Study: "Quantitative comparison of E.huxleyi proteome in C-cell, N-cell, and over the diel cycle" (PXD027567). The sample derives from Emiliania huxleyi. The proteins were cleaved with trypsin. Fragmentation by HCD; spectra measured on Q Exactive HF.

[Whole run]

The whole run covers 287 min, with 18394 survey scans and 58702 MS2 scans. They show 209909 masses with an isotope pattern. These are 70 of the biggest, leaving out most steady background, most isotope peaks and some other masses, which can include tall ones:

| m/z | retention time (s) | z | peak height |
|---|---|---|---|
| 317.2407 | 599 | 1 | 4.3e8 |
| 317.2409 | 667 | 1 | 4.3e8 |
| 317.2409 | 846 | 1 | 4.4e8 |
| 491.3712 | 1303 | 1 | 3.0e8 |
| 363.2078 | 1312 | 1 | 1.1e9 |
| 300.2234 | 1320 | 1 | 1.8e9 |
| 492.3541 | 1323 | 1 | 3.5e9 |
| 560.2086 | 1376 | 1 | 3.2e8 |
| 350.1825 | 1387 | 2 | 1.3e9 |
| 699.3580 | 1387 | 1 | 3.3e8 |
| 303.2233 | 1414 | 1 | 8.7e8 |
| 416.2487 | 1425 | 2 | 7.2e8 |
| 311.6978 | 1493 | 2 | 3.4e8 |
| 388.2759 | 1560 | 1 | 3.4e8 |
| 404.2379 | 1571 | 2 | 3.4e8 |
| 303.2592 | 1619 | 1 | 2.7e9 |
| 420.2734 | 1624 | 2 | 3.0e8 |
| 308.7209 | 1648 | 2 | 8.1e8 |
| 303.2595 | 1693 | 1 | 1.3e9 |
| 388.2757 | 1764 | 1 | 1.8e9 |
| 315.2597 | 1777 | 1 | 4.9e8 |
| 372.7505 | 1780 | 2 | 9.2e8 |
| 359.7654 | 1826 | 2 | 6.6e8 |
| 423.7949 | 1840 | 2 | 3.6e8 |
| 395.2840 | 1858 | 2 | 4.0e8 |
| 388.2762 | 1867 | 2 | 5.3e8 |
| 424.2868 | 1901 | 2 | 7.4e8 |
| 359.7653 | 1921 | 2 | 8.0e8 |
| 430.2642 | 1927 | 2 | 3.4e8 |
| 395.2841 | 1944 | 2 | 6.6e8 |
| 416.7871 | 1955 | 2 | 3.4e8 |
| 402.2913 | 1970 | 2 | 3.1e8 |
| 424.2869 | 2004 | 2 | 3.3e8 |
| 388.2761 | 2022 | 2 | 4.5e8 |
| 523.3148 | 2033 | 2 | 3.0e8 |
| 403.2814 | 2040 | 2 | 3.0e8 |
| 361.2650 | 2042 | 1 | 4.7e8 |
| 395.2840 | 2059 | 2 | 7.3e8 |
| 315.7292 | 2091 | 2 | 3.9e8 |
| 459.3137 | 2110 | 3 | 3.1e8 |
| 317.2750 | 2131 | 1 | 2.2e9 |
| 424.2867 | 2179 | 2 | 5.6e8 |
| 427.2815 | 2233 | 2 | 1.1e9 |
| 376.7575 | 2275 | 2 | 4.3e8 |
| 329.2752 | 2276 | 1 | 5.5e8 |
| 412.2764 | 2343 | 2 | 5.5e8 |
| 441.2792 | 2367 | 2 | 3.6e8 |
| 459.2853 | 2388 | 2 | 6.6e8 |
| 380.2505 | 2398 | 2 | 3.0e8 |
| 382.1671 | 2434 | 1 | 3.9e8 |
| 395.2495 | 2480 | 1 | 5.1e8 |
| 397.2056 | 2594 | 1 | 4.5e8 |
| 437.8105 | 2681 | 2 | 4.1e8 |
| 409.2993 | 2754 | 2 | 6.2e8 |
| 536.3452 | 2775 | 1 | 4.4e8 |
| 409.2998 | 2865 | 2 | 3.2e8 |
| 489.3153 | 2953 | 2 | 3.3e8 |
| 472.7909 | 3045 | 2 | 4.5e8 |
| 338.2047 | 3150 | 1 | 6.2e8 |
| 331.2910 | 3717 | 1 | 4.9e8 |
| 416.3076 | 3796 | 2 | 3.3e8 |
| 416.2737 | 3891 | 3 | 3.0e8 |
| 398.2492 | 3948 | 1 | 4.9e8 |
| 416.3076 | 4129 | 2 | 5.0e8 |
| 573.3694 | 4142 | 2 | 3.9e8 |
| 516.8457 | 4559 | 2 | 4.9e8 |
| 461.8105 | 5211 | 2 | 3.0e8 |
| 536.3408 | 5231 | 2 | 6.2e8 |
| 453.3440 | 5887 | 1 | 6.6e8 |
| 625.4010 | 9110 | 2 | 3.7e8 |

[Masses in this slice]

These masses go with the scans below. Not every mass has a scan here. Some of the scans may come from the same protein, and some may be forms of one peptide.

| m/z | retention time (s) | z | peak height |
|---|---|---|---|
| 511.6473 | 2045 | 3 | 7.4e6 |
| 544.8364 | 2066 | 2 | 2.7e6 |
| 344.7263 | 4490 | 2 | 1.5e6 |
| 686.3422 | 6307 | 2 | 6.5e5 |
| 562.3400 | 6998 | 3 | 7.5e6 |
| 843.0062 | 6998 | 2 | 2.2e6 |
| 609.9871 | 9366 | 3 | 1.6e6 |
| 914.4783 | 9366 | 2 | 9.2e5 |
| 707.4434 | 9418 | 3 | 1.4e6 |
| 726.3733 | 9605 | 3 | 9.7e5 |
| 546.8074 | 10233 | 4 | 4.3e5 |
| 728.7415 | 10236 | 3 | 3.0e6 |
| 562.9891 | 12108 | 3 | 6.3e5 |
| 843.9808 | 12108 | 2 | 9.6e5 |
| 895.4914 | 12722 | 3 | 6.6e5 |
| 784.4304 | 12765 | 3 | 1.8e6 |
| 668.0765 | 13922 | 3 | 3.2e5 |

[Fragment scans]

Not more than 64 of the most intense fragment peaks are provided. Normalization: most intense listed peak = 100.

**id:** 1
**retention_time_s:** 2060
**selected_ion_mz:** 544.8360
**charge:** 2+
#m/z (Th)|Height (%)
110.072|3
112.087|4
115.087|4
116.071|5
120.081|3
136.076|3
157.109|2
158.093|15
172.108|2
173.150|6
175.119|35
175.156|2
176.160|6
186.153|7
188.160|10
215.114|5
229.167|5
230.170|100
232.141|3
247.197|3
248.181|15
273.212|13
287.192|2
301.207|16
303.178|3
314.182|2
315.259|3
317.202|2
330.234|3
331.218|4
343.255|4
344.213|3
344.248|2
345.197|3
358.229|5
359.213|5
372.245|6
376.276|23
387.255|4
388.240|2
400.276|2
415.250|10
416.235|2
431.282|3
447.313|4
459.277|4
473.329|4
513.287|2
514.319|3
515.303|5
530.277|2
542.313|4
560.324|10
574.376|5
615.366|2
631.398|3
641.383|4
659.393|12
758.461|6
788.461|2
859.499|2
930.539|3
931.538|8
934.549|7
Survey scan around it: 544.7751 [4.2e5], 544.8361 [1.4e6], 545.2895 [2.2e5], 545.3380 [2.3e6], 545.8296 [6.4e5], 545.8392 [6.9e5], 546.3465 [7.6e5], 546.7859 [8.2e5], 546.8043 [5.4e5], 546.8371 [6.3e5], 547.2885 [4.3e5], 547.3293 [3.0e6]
Putative peptide: (tmt)-AASTVVVGR
Est. probability: 99%
Not ruled out: none found
From: Aminopeptidase (EMIHUDRAFT_235083, R1CZG9)
Assigned peaks: 112.09 -> Imm-R-NH3; 157.11 -> y1-H2O; 158.09 -> y1-NH3; 175.12 -> y1; 215.11 -> y2-NH3; 230.17 -> intact tag; 232.14 -> y2; 273.21 -> a1; 301.21 -> b1; 314.18 -> y3-NH3; 344.25 -> a2; 359.21 -> y7²⁺; 372.25 -> b2; 431.28 -> a3; 459.28 -> b3; 542.31 -> b4-H2O; 560.32 -> b4; 631.40 -> a5; 641.38 -> b5-H2O; 659.39 -> b5; 758.46 -> b6; 788.46 -> y8

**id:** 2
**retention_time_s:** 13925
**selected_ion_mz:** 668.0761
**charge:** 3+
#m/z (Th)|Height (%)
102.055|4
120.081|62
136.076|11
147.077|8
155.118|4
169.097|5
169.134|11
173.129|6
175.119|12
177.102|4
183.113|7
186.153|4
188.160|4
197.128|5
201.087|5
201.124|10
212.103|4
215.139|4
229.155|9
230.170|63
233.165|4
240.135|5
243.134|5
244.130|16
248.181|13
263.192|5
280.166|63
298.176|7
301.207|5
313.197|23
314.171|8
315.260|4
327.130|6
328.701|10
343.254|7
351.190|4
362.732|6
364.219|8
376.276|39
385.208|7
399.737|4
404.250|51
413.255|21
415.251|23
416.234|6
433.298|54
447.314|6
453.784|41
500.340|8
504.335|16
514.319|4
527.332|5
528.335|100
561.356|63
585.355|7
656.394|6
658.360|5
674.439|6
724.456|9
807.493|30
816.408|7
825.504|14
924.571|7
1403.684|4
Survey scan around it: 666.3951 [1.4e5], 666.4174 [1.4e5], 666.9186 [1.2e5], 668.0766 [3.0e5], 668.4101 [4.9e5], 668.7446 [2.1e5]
Putative peptide: (tmt)-GGALPVTVLSGFLGAGK(tmt)
Est. probability: 99%
Not ruled out: none found
From: CobW C-terminal domain-containing protein (EMIHUDRAFT_63690, R1FCP8)
Assigned peaks: 120.08 -> Imm-F; 169.13 -> internal-PV-CO; 173.13 -> internal-VT-CO; 183.11 -> internal-VT-H2O; 197.13 -> internal-PV; 201.12 -> internal-VT; 230.17 -> intact tag; 280.17 -> internal-PVT-H2O; 298.18 -> internal-PVT; 376.28 -> y1; 415.25 -> b3; 433.30 -> y2; 500.34 -> a4; 504.34 -> y3; 528.34 -> b4; 561.36 -> y4; 674.44 -> y5; 724.46 -> b6; 807.49 -> b7-H2O; 825.50 -> b7; 924.57 -> b8

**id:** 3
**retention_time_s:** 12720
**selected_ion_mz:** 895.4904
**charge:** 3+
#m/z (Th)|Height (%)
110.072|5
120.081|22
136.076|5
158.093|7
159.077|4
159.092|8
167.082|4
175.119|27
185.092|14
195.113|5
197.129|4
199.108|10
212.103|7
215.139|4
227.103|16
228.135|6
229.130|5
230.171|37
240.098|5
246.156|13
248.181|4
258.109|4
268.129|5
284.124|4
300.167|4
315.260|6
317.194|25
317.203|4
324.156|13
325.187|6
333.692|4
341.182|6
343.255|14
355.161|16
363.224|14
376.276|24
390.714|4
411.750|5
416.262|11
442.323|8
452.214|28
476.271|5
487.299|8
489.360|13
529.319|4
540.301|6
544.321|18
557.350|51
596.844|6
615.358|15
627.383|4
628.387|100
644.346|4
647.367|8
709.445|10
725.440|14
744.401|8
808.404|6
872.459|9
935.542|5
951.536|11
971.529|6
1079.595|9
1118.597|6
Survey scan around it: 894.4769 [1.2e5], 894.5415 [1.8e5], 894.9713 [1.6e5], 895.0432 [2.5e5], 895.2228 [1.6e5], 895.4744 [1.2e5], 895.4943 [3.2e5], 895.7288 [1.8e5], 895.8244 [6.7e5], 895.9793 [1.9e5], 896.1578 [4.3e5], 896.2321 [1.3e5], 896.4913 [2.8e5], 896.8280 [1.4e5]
Putative peptide: (tmt)-LVDAPPEQLTTTAFVQEAGAVAAR
Est. probability: 99%
Not ruled out: none found
From: Aminopeptidase (EMIHUDRAFT_235083, R1CZG9)
Assigned peaks: 120.08 -> Imm-F; 158.09 -> y1-NH3; 175.12 -> y1; 195.11 -> internal-PP; 197.13 -> internal-LT-H2O; 199.11 -> internal-PE-CO; 215.14 -> internal-LT; 227.10 -> internal-PE; 228.14 -> internal-VQ; 229.13 -> y2-NH3; 230.17 -> intact tag; 240.10 -> internal-EQ-H2O; 246.16 -> y2; 258.11 -> internal-EQ; 284.12 -> internal-DAP; 300.17 -> y3-NH3; 315.26 -> a1; 317.19 -> y3; 324.16 -> internal-PPE; 343.26 -> b1; 355.16 -> internal-PEQ; 416.26 -> y4; 442.32 -> b2; 452.21 -> internal-PPEQ; 487.30 -> y5; 544.32 -> y6; 557.35 -> b3; 615.36 -> y7; 628.39 -> b4; 725.44 -> b5; 744.40 -> y8; 872.46 -> y9; 951.54 -> b7; 971.53 -> y10; 1079.60 -> b8; 1118.60 -> y11

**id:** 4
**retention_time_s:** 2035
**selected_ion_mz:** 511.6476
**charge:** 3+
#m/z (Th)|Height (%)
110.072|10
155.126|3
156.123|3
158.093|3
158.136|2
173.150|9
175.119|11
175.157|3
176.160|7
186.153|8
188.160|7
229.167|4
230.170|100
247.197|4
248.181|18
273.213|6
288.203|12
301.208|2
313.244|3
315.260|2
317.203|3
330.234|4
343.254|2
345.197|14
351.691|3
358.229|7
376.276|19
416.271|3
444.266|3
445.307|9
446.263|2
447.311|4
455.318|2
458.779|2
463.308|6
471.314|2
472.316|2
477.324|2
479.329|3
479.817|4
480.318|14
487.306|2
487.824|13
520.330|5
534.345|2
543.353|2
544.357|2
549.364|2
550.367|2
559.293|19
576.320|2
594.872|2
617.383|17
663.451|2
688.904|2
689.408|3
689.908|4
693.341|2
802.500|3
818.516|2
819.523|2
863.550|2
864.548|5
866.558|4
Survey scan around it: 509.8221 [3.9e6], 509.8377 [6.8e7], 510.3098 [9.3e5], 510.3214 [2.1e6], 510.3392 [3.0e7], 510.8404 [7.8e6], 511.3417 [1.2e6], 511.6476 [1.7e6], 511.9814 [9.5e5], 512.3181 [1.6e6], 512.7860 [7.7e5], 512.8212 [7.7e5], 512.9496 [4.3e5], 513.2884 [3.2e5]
Putative peptide: (tmt)-DVDK(tmt)PGSK(tmt)
Est. probability: 99%
Not ruled out: none found
From: 60S ribosomal protein L3 (EMIHUDRAFT_70587, R1FDP2)
Assigned peaks: 230.17 -> intact tag; 317.20 -> a1; 345.20 -> b1; 376.28 -> y1; 416.27 -> a2; 444.27 -> b2; 458.78 -> b4²⁺; 463.31 -> y2; 487.82 -> y5²⁺; 520.33 -> y3; 559.29 -> b3; 594.87 -> y7²⁺; 617.38 -> y4

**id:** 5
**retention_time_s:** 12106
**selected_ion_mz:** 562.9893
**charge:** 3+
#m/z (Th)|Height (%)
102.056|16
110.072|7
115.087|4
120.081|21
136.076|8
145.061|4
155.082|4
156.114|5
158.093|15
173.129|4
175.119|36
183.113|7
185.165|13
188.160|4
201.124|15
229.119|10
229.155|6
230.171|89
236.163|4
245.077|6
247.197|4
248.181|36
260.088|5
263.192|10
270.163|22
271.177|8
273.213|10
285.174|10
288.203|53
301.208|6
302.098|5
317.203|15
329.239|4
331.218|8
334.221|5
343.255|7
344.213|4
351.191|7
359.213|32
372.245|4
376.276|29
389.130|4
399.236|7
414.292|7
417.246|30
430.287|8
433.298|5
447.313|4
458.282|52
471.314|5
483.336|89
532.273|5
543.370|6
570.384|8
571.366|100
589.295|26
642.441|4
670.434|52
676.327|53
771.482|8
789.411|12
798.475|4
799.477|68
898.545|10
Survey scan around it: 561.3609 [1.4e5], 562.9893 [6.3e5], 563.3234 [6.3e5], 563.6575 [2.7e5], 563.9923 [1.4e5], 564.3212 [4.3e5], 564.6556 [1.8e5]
Putative peptide: (tmt)-EVLVEVISGDELR
Est. probability: 99%
Not ruled out: none found
From: Aminopeptidase (EMIHUDRAFT_235083, R1CZG9)
Assigned peaks: 102.06 -> Imm-E; 145.06 -> internal-SG; 158.09 -> y1-NH3; 173.13 -> internal-IS-CO; 175.12 -> y1; 183.11 -> internal-IS-H2O; 201.12 -> internal-IS; 229.12 -> internal-VE; 230.17 -> intact tag; 245.08 -> internal-DE; 260.09 -> internal-SGD; 271.18 -> y2-NH3; 288.20 -> y2; 302.10 -> internal-GDE; 331.22 -> a1; 359.21 -> b1; 389.13 -> internal-SGDE; 399.24 -> y3-H2O; 417.25 -> y3; 430.29 -> a2; 458.28 -> b2; 532.27 -> y4; 543.37 -> a3; 571.37 -> b3; 589.30 -> y5; 642.44 -> a4; 670.43 -> b4; 676.33 -> y6; 771.48 -> a5; 789.41 -> y7; 799.48 -> b5; 898.55 -> b6

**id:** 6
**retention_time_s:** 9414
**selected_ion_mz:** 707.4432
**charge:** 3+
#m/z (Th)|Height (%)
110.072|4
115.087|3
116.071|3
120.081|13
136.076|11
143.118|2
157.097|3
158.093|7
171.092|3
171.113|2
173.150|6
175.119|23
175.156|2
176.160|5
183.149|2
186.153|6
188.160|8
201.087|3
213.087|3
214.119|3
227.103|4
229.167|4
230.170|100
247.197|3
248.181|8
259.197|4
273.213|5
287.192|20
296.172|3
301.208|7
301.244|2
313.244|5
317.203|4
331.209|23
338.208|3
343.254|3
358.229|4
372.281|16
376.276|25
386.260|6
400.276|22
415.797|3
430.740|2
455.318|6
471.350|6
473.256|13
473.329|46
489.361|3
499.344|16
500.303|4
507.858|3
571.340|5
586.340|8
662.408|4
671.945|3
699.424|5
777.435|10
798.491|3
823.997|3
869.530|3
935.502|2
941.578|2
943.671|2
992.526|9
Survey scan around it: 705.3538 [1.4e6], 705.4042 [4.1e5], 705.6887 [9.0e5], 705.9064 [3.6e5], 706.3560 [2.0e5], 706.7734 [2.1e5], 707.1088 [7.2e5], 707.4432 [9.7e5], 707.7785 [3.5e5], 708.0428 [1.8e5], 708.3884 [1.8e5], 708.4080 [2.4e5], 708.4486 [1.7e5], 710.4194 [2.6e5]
Putative peptide: (tmt)-GIVYDTGGLALK(tmt)PK(tmt) picked at isotope +1
Est. probability: 99%
Not ruled out: none found
From: Aminopeptidase (EMIHUDRAFT_235083, R1CZG9)
Assigned peaks: 136.08 -> Imm-Y; 230.17 -> intact tag; 259.20 -> a1; 287.19 -> b1; 372.28 -> a2; 376.28 -> y1; 400.28 -> b2; 415.80 -> y3²⁺; 455.32 -> y2-H2O; 471.35 -> a3; 473.33 -> y2; 499.34 -> b3; 507.86 -> y5²⁺; 662.41 -> b4; 671.95 -> y9²⁺; 777.44 -> b5; 824.00 -> b12²⁺; 935.50 -> b7; 943.67 -> y4; 992.53 -> b8

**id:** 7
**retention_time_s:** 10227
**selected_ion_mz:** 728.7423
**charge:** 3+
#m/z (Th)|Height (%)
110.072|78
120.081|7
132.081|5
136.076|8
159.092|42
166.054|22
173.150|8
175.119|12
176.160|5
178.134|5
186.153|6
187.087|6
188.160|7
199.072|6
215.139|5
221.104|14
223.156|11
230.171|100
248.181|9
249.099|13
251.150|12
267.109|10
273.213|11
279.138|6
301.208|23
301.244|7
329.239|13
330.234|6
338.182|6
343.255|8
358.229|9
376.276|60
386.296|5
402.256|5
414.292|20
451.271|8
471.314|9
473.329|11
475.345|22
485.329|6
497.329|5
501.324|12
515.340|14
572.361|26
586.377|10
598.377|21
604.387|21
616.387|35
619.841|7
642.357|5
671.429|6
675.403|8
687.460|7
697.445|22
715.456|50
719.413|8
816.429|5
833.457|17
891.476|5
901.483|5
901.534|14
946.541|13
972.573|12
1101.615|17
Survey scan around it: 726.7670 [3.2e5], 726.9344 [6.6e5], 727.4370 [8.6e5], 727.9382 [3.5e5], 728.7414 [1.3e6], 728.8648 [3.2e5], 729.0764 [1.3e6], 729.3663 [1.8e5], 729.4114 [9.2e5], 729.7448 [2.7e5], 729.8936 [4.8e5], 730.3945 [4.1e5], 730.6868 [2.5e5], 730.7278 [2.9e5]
Putative peptide: (tmt)-ALTTVWAEHLNDEVK(tmt)
Est. probability: 99%
Not ruled out: none found
From: 60S ribosomal protein L3 (EMIHUDRAFT_70587, R1FDP2)
Assigned peaks: 110.07 -> Imm-H; 159.09 -> Imm-W; 215.14 -> internal-LT; 223.16 -> internal-HL-CO; 230.17 -> intact tag; 249.10 -> internal-EH-H2O; 251.15 -> internal-HL; 267.11 -> internal-EH; 273.21 -> a1; 301.21 -> b1; 376.28 -> y1; 386.30 -> a2; 414.29 -> b2; 475.35 -> y2; 497.33 -> b3-H2O; 515.34 -> b3; 586.38 -> y3-H2O; 598.38 -> b4-H2O; 604.39 -> y3; 616.39 -> b4; 619.84 -> b9²⁺; 687.46 -> a5; 697.45 -> b5-H2O; 715.46 -> b5; 719.41 -> y4; 816.43 -> y5-NH3; 833.46 -> y5; 901.53 -> b6; 946.54 -> y6; 972.57 -> b7; 1101.62 -> b8

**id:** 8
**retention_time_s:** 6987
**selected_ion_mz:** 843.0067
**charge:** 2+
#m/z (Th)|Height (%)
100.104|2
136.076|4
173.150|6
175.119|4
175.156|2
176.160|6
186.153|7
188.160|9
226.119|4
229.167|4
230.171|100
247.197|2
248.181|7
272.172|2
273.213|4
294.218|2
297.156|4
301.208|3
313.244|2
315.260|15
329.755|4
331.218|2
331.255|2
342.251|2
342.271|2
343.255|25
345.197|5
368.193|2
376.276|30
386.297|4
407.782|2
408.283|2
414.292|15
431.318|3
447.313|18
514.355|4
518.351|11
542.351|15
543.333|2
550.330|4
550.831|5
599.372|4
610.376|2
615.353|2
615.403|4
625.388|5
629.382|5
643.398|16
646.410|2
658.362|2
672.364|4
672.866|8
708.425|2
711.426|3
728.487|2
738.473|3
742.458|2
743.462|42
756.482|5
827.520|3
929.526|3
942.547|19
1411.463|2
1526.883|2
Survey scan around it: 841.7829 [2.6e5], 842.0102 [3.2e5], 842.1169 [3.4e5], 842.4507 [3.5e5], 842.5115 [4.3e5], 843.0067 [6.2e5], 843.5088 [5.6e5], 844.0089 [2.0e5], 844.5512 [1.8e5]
Putative peptide: (tmt)-LAQTIADPQAAK(tmt)
Est. probability: 99%
Not ruled out: none found
From: protochlorophyllide reductase (EHUX00137_LOCUS20323, A0A7S3SGA9)
Assigned peaks: 226.12 -> internal-PQ; 230.17 -> intact tag; 297.16 -> internal-PQA; 315.26 -> a1; 343.26 -> b1; 368.19 -> internal-PQAA; 376.28 -> y1; 386.30 -> a2; 414.29 -> b2; 447.31 -> y2; 514.36 -> a3; 518.35 -> y3; 542.35 -> b3; 615.40 -> a4; 625.39 -> b4-H2O; 629.38 -> y4-NH3; 643.40 -> b4; 646.41 -> y4; 728.49 -> a5; 738.47 -> b5-H2O; 743.46 -> y5; 756.48 -> b5; 827.52 -> b6; 929.53 -> y7; 942.55 -> b7

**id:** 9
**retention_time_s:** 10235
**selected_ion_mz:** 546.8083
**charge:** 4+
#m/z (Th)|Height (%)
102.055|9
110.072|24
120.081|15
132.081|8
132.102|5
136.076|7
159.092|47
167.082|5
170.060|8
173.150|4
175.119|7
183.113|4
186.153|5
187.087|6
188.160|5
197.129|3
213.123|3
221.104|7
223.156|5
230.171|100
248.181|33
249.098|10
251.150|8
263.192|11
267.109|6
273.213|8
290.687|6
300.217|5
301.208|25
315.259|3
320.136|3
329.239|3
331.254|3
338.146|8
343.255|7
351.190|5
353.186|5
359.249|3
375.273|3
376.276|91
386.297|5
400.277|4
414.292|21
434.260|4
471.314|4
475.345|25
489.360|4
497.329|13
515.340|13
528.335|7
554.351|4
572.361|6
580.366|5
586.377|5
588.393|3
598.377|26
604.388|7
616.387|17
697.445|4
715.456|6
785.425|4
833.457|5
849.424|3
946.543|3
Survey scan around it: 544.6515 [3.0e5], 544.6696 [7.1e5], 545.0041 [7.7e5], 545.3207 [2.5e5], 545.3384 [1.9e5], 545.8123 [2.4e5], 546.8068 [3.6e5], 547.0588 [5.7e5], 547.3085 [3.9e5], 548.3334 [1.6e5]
Same neutral mass as scan 7, at another charge and at about the same time. The peaks in common include scan 7's b3, b4, b5, y1, y2, y3, y5 and y6.
Putative peptide: (tmt)-ALTTVWAEHLNDEVK(tmt)
Est. probability: 99%
Not ruled out: none found
From: 60S ribosomal protein L3 (EMIHUDRAFT_70587, R1FDP2)
Assigned peaks: 102.06 -> Imm-E; 110.07 -> Imm-H; 159.09 -> Imm-W; 223.16 -> internal-HL-CO; 230.17 -> intact tag; 249.10 -> internal-EH-H2O; 251.15 -> internal-HL; 267.11 -> internal-EH; 273.21 -> a1; 301.21 -> b1; 320.14 -> internal-AEH-H2O; 338.15 -> internal-AEH; 359.25 -> y1-NH3; 376.28 -> y1; 386.30 -> a2; 414.29 -> b2; 475.35 -> y2; 497.33 -> b3-H2O; 515.34 -> b3; 586.38 -> y3-H2O; 588.39 -> a4; 598.38 -> b4-H2O; 604.39 -> y3; 616.39 -> b4; 697.45 -> b5-H2O; 715.46 -> b5; 833.46 -> y5; 946.54 -> y6

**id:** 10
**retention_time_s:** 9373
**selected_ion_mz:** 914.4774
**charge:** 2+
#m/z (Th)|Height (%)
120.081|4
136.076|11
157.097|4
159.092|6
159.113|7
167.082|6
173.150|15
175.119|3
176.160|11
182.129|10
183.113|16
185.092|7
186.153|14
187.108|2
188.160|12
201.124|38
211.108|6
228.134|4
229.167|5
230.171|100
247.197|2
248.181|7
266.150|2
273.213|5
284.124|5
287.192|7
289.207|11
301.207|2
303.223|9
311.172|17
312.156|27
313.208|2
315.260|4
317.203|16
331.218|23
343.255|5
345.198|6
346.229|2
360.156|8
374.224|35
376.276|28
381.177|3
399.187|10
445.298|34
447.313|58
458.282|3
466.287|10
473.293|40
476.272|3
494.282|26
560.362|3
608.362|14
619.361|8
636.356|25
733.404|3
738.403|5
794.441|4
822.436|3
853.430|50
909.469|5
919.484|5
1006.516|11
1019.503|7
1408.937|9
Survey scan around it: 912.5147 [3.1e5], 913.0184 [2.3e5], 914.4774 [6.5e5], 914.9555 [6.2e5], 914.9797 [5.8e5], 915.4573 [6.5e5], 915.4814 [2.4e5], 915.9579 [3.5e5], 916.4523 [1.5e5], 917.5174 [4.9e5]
Putative peptide: (tmt)-SGVYWSWNGDAK(tmt)
Est. probability: 99%
Not ruled out: none found
From: protochlorophyllide reductase (EHUX00137_LOCUS20323, A0A7S3SGA9)
Assigned peaks: 136.08 -> Imm-Y; 159.09 -> Imm-W; 230.17 -> intact tag; 289.21 -> a1; 317.20 -> b1; 346.23 -> a2; 374.22 -> b2; 376.28 -> y1; 445.30 -> a3; 447.31 -> y2; 473.29 -> b3; 608.36 -> a4; 619.36 -> y4; 636.36 -> b4; 733.40 -> y5; 794.44 -> a5; 822.44 -> b5; 909.47 -> b6; 919.48 -> y6; 1006.52 -> y7

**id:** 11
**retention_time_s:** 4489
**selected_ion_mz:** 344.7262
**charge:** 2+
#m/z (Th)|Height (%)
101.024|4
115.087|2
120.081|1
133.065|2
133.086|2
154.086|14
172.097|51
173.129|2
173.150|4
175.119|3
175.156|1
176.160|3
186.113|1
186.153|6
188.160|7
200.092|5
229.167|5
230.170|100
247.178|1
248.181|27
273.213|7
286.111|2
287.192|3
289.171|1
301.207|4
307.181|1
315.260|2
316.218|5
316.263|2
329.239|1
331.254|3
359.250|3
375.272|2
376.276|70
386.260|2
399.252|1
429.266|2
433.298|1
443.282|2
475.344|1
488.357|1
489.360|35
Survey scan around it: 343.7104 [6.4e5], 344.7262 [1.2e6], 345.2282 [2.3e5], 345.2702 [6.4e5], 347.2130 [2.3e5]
Putative peptide: none found

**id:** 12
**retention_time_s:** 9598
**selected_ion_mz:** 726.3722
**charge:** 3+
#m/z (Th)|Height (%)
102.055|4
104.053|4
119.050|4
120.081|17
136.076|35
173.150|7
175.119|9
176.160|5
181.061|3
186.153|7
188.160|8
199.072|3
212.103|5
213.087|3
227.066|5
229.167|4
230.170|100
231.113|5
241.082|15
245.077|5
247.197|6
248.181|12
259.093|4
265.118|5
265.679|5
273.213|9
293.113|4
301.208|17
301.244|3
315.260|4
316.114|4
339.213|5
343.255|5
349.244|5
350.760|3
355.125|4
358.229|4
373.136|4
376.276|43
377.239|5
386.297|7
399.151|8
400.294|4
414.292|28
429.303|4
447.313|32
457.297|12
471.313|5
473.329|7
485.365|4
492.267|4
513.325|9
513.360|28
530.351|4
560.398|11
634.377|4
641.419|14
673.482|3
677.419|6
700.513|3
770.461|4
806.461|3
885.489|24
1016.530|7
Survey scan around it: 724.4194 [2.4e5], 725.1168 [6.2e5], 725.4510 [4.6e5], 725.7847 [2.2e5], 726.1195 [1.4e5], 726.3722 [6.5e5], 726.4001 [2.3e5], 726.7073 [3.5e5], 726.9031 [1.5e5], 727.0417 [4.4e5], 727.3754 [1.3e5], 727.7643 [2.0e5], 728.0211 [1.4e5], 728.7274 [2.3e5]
Putative peptide: no confident match

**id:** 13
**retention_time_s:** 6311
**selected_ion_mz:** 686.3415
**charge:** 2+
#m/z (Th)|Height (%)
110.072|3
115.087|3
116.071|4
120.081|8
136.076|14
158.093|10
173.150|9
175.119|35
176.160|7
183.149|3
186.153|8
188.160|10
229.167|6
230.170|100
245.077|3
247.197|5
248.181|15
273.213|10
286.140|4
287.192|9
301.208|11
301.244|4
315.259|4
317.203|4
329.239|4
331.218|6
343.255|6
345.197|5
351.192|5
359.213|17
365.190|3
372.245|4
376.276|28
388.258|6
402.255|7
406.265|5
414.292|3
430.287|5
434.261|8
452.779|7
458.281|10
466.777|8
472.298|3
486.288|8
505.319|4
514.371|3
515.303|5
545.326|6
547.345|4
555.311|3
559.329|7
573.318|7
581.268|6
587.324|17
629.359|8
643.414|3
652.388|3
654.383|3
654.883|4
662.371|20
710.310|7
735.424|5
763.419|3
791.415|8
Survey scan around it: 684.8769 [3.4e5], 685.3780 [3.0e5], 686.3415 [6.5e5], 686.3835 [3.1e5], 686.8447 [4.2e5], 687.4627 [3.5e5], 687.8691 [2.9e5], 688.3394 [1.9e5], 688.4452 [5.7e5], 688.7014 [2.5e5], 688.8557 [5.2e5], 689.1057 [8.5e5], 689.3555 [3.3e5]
Putative peptide: (tmt)-GFLDEYQDR
Est. probability: 85%
Not ruled out: none found
From: mannose-1-phosphate guanylyltransferase (EMIHUDRAFT_434761, R1EZR2)
Assigned peaks: 120.08 -> Imm-F; 136.08 -> Imm-Y; 158.09 -> y1-NH3; 175.12 -> y1; 230.17 -> intact tag; 287.19 -> b1; 406.27 -> a2; 434.26 -> b2; 547.35 -> b3; 581.27 -> y4; 662.37 -> b4; 710.31 -> y5; 763.42 -> a5; 791.42 -> b5

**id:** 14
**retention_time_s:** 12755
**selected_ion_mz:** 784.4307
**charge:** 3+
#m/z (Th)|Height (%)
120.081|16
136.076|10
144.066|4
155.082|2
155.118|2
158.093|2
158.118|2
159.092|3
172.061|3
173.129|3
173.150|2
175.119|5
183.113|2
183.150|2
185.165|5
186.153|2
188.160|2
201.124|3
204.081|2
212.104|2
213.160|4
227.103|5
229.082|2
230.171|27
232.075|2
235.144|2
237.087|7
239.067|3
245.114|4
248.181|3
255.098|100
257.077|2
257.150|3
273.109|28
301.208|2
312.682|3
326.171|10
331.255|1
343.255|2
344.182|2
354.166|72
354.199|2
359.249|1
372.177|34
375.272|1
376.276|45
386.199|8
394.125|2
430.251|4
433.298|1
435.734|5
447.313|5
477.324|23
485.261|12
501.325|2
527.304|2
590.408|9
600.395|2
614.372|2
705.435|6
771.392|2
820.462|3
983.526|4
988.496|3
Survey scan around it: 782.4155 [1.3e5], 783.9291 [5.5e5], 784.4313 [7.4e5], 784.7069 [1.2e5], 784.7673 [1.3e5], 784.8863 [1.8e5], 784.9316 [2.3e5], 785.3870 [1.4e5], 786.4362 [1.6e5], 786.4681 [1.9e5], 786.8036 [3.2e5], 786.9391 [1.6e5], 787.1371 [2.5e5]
Putative peptide: (tmt)-EAPPM(ox)VVVGMVGYVETAK(tmt)
Est. probability: 65%
Not ruled out: none found
From: 60S ribosomal protein L3 (EMIHUDRAFT_70587, R1FDP2), if the peptide is right
Assigned peaks: 136.08 -> Imm-Y; 230.17 -> intact tag; 359.25 -> y1-NH3; 376.28 -> y1; 430.25 -> b2; 447.31 -> y2; 527.30 -> b3; 771.39 -> b5

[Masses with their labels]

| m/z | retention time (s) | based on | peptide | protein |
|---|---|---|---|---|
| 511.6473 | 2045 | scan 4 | (tmt)-DVDK(tmt)PGSK(tmt) | 60S ribosomal protein L3 (R1FDP2) |
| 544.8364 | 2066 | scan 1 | (tmt)-AASTVVVGR | Aminopeptidase (R1CZG9) |
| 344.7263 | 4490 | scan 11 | unlabelled | - |
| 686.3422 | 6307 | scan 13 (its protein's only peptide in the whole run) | (tmt)-GFLDEYQDR | mannose-1-phosphate guanylyltransferase (R1EZR2) (rests on one peptide) |
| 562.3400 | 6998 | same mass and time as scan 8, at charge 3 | (tmt)-LAQTIADPQAAK(tmt) | protochlorophyllide reductase (A0A7S3SGA9) |
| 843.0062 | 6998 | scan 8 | (tmt)-LAQTIADPQAAK(tmt) | protochlorophyllide reductase (A0A7S3SGA9) |
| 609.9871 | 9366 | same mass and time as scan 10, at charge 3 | (tmt)-SGVYWSWNGDAK(tmt) | protochlorophyllide reductase (A0A7S3SGA9) |
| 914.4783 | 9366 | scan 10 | (tmt)-SGVYWSWNGDAK(tmt) | protochlorophyllide reductase (A0A7S3SGA9) |
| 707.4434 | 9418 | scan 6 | (tmt)-GIVYDTGGLALK(tmt)PK(tmt) picked at isotope +1 | Aminopeptidase (R1CZG9) |
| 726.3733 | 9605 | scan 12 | unlabelled | - |
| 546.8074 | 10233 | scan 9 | (tmt)-ALTTVWAEHLNDEVK(tmt) | 60S ribosomal protein L3 (R1FDP2) |
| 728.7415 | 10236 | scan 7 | (tmt)-ALTTVWAEHLNDEVK(tmt) | 60S ribosomal protein L3 (R1FDP2) |
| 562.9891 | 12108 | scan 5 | (tmt)-EVLVEVISGDELR | Aminopeptidase (R1CZG9) |
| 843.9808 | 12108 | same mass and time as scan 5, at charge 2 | (tmt)-EVLVEVISGDELR | Aminopeptidase (R1CZG9) |
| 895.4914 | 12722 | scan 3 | (tmt)-LVDAPPEQLTTTAFVQEAGAVAAR | Aminopeptidase (R1CZG9) |
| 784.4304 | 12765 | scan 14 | (tmt)-EAPPM(ox)VVVGMVGYVETAK(tmt) (uncertain) | 60S ribosomal protein L3 (R1FDP2), if the peptide is right |
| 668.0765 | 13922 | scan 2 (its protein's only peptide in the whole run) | (tmt)-GGALPVTVLSGFLGAGK(tmt) | CobW C-terminal domain-containing protein (R1FCP8) (rests on one peptide) |

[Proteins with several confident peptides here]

- Scans 1, 3, 5 and 6: 4 peptides of Aminopeptidase (EMIHUDRAFT_235083, R1CZG9). These scans cover residues 50-58, 224-247, 254-266 and 306-319 of its 567 residues.
- Scans 4, 7 and 9: 2 peptides of 60S ribosomal protein L3 (EMIHUDRAFT_70587, R1FDP2). These scans cover residues 59-66 and 101-115 of its 119 residues. Scan 14 may belong here too.
- Scans 8 and 10: 2 peptides of protochlorophyllide reductase (EHUX00137_LOCUS20323, A0A7S3SGA9). These scans cover residues 351-374 of its 419 residues.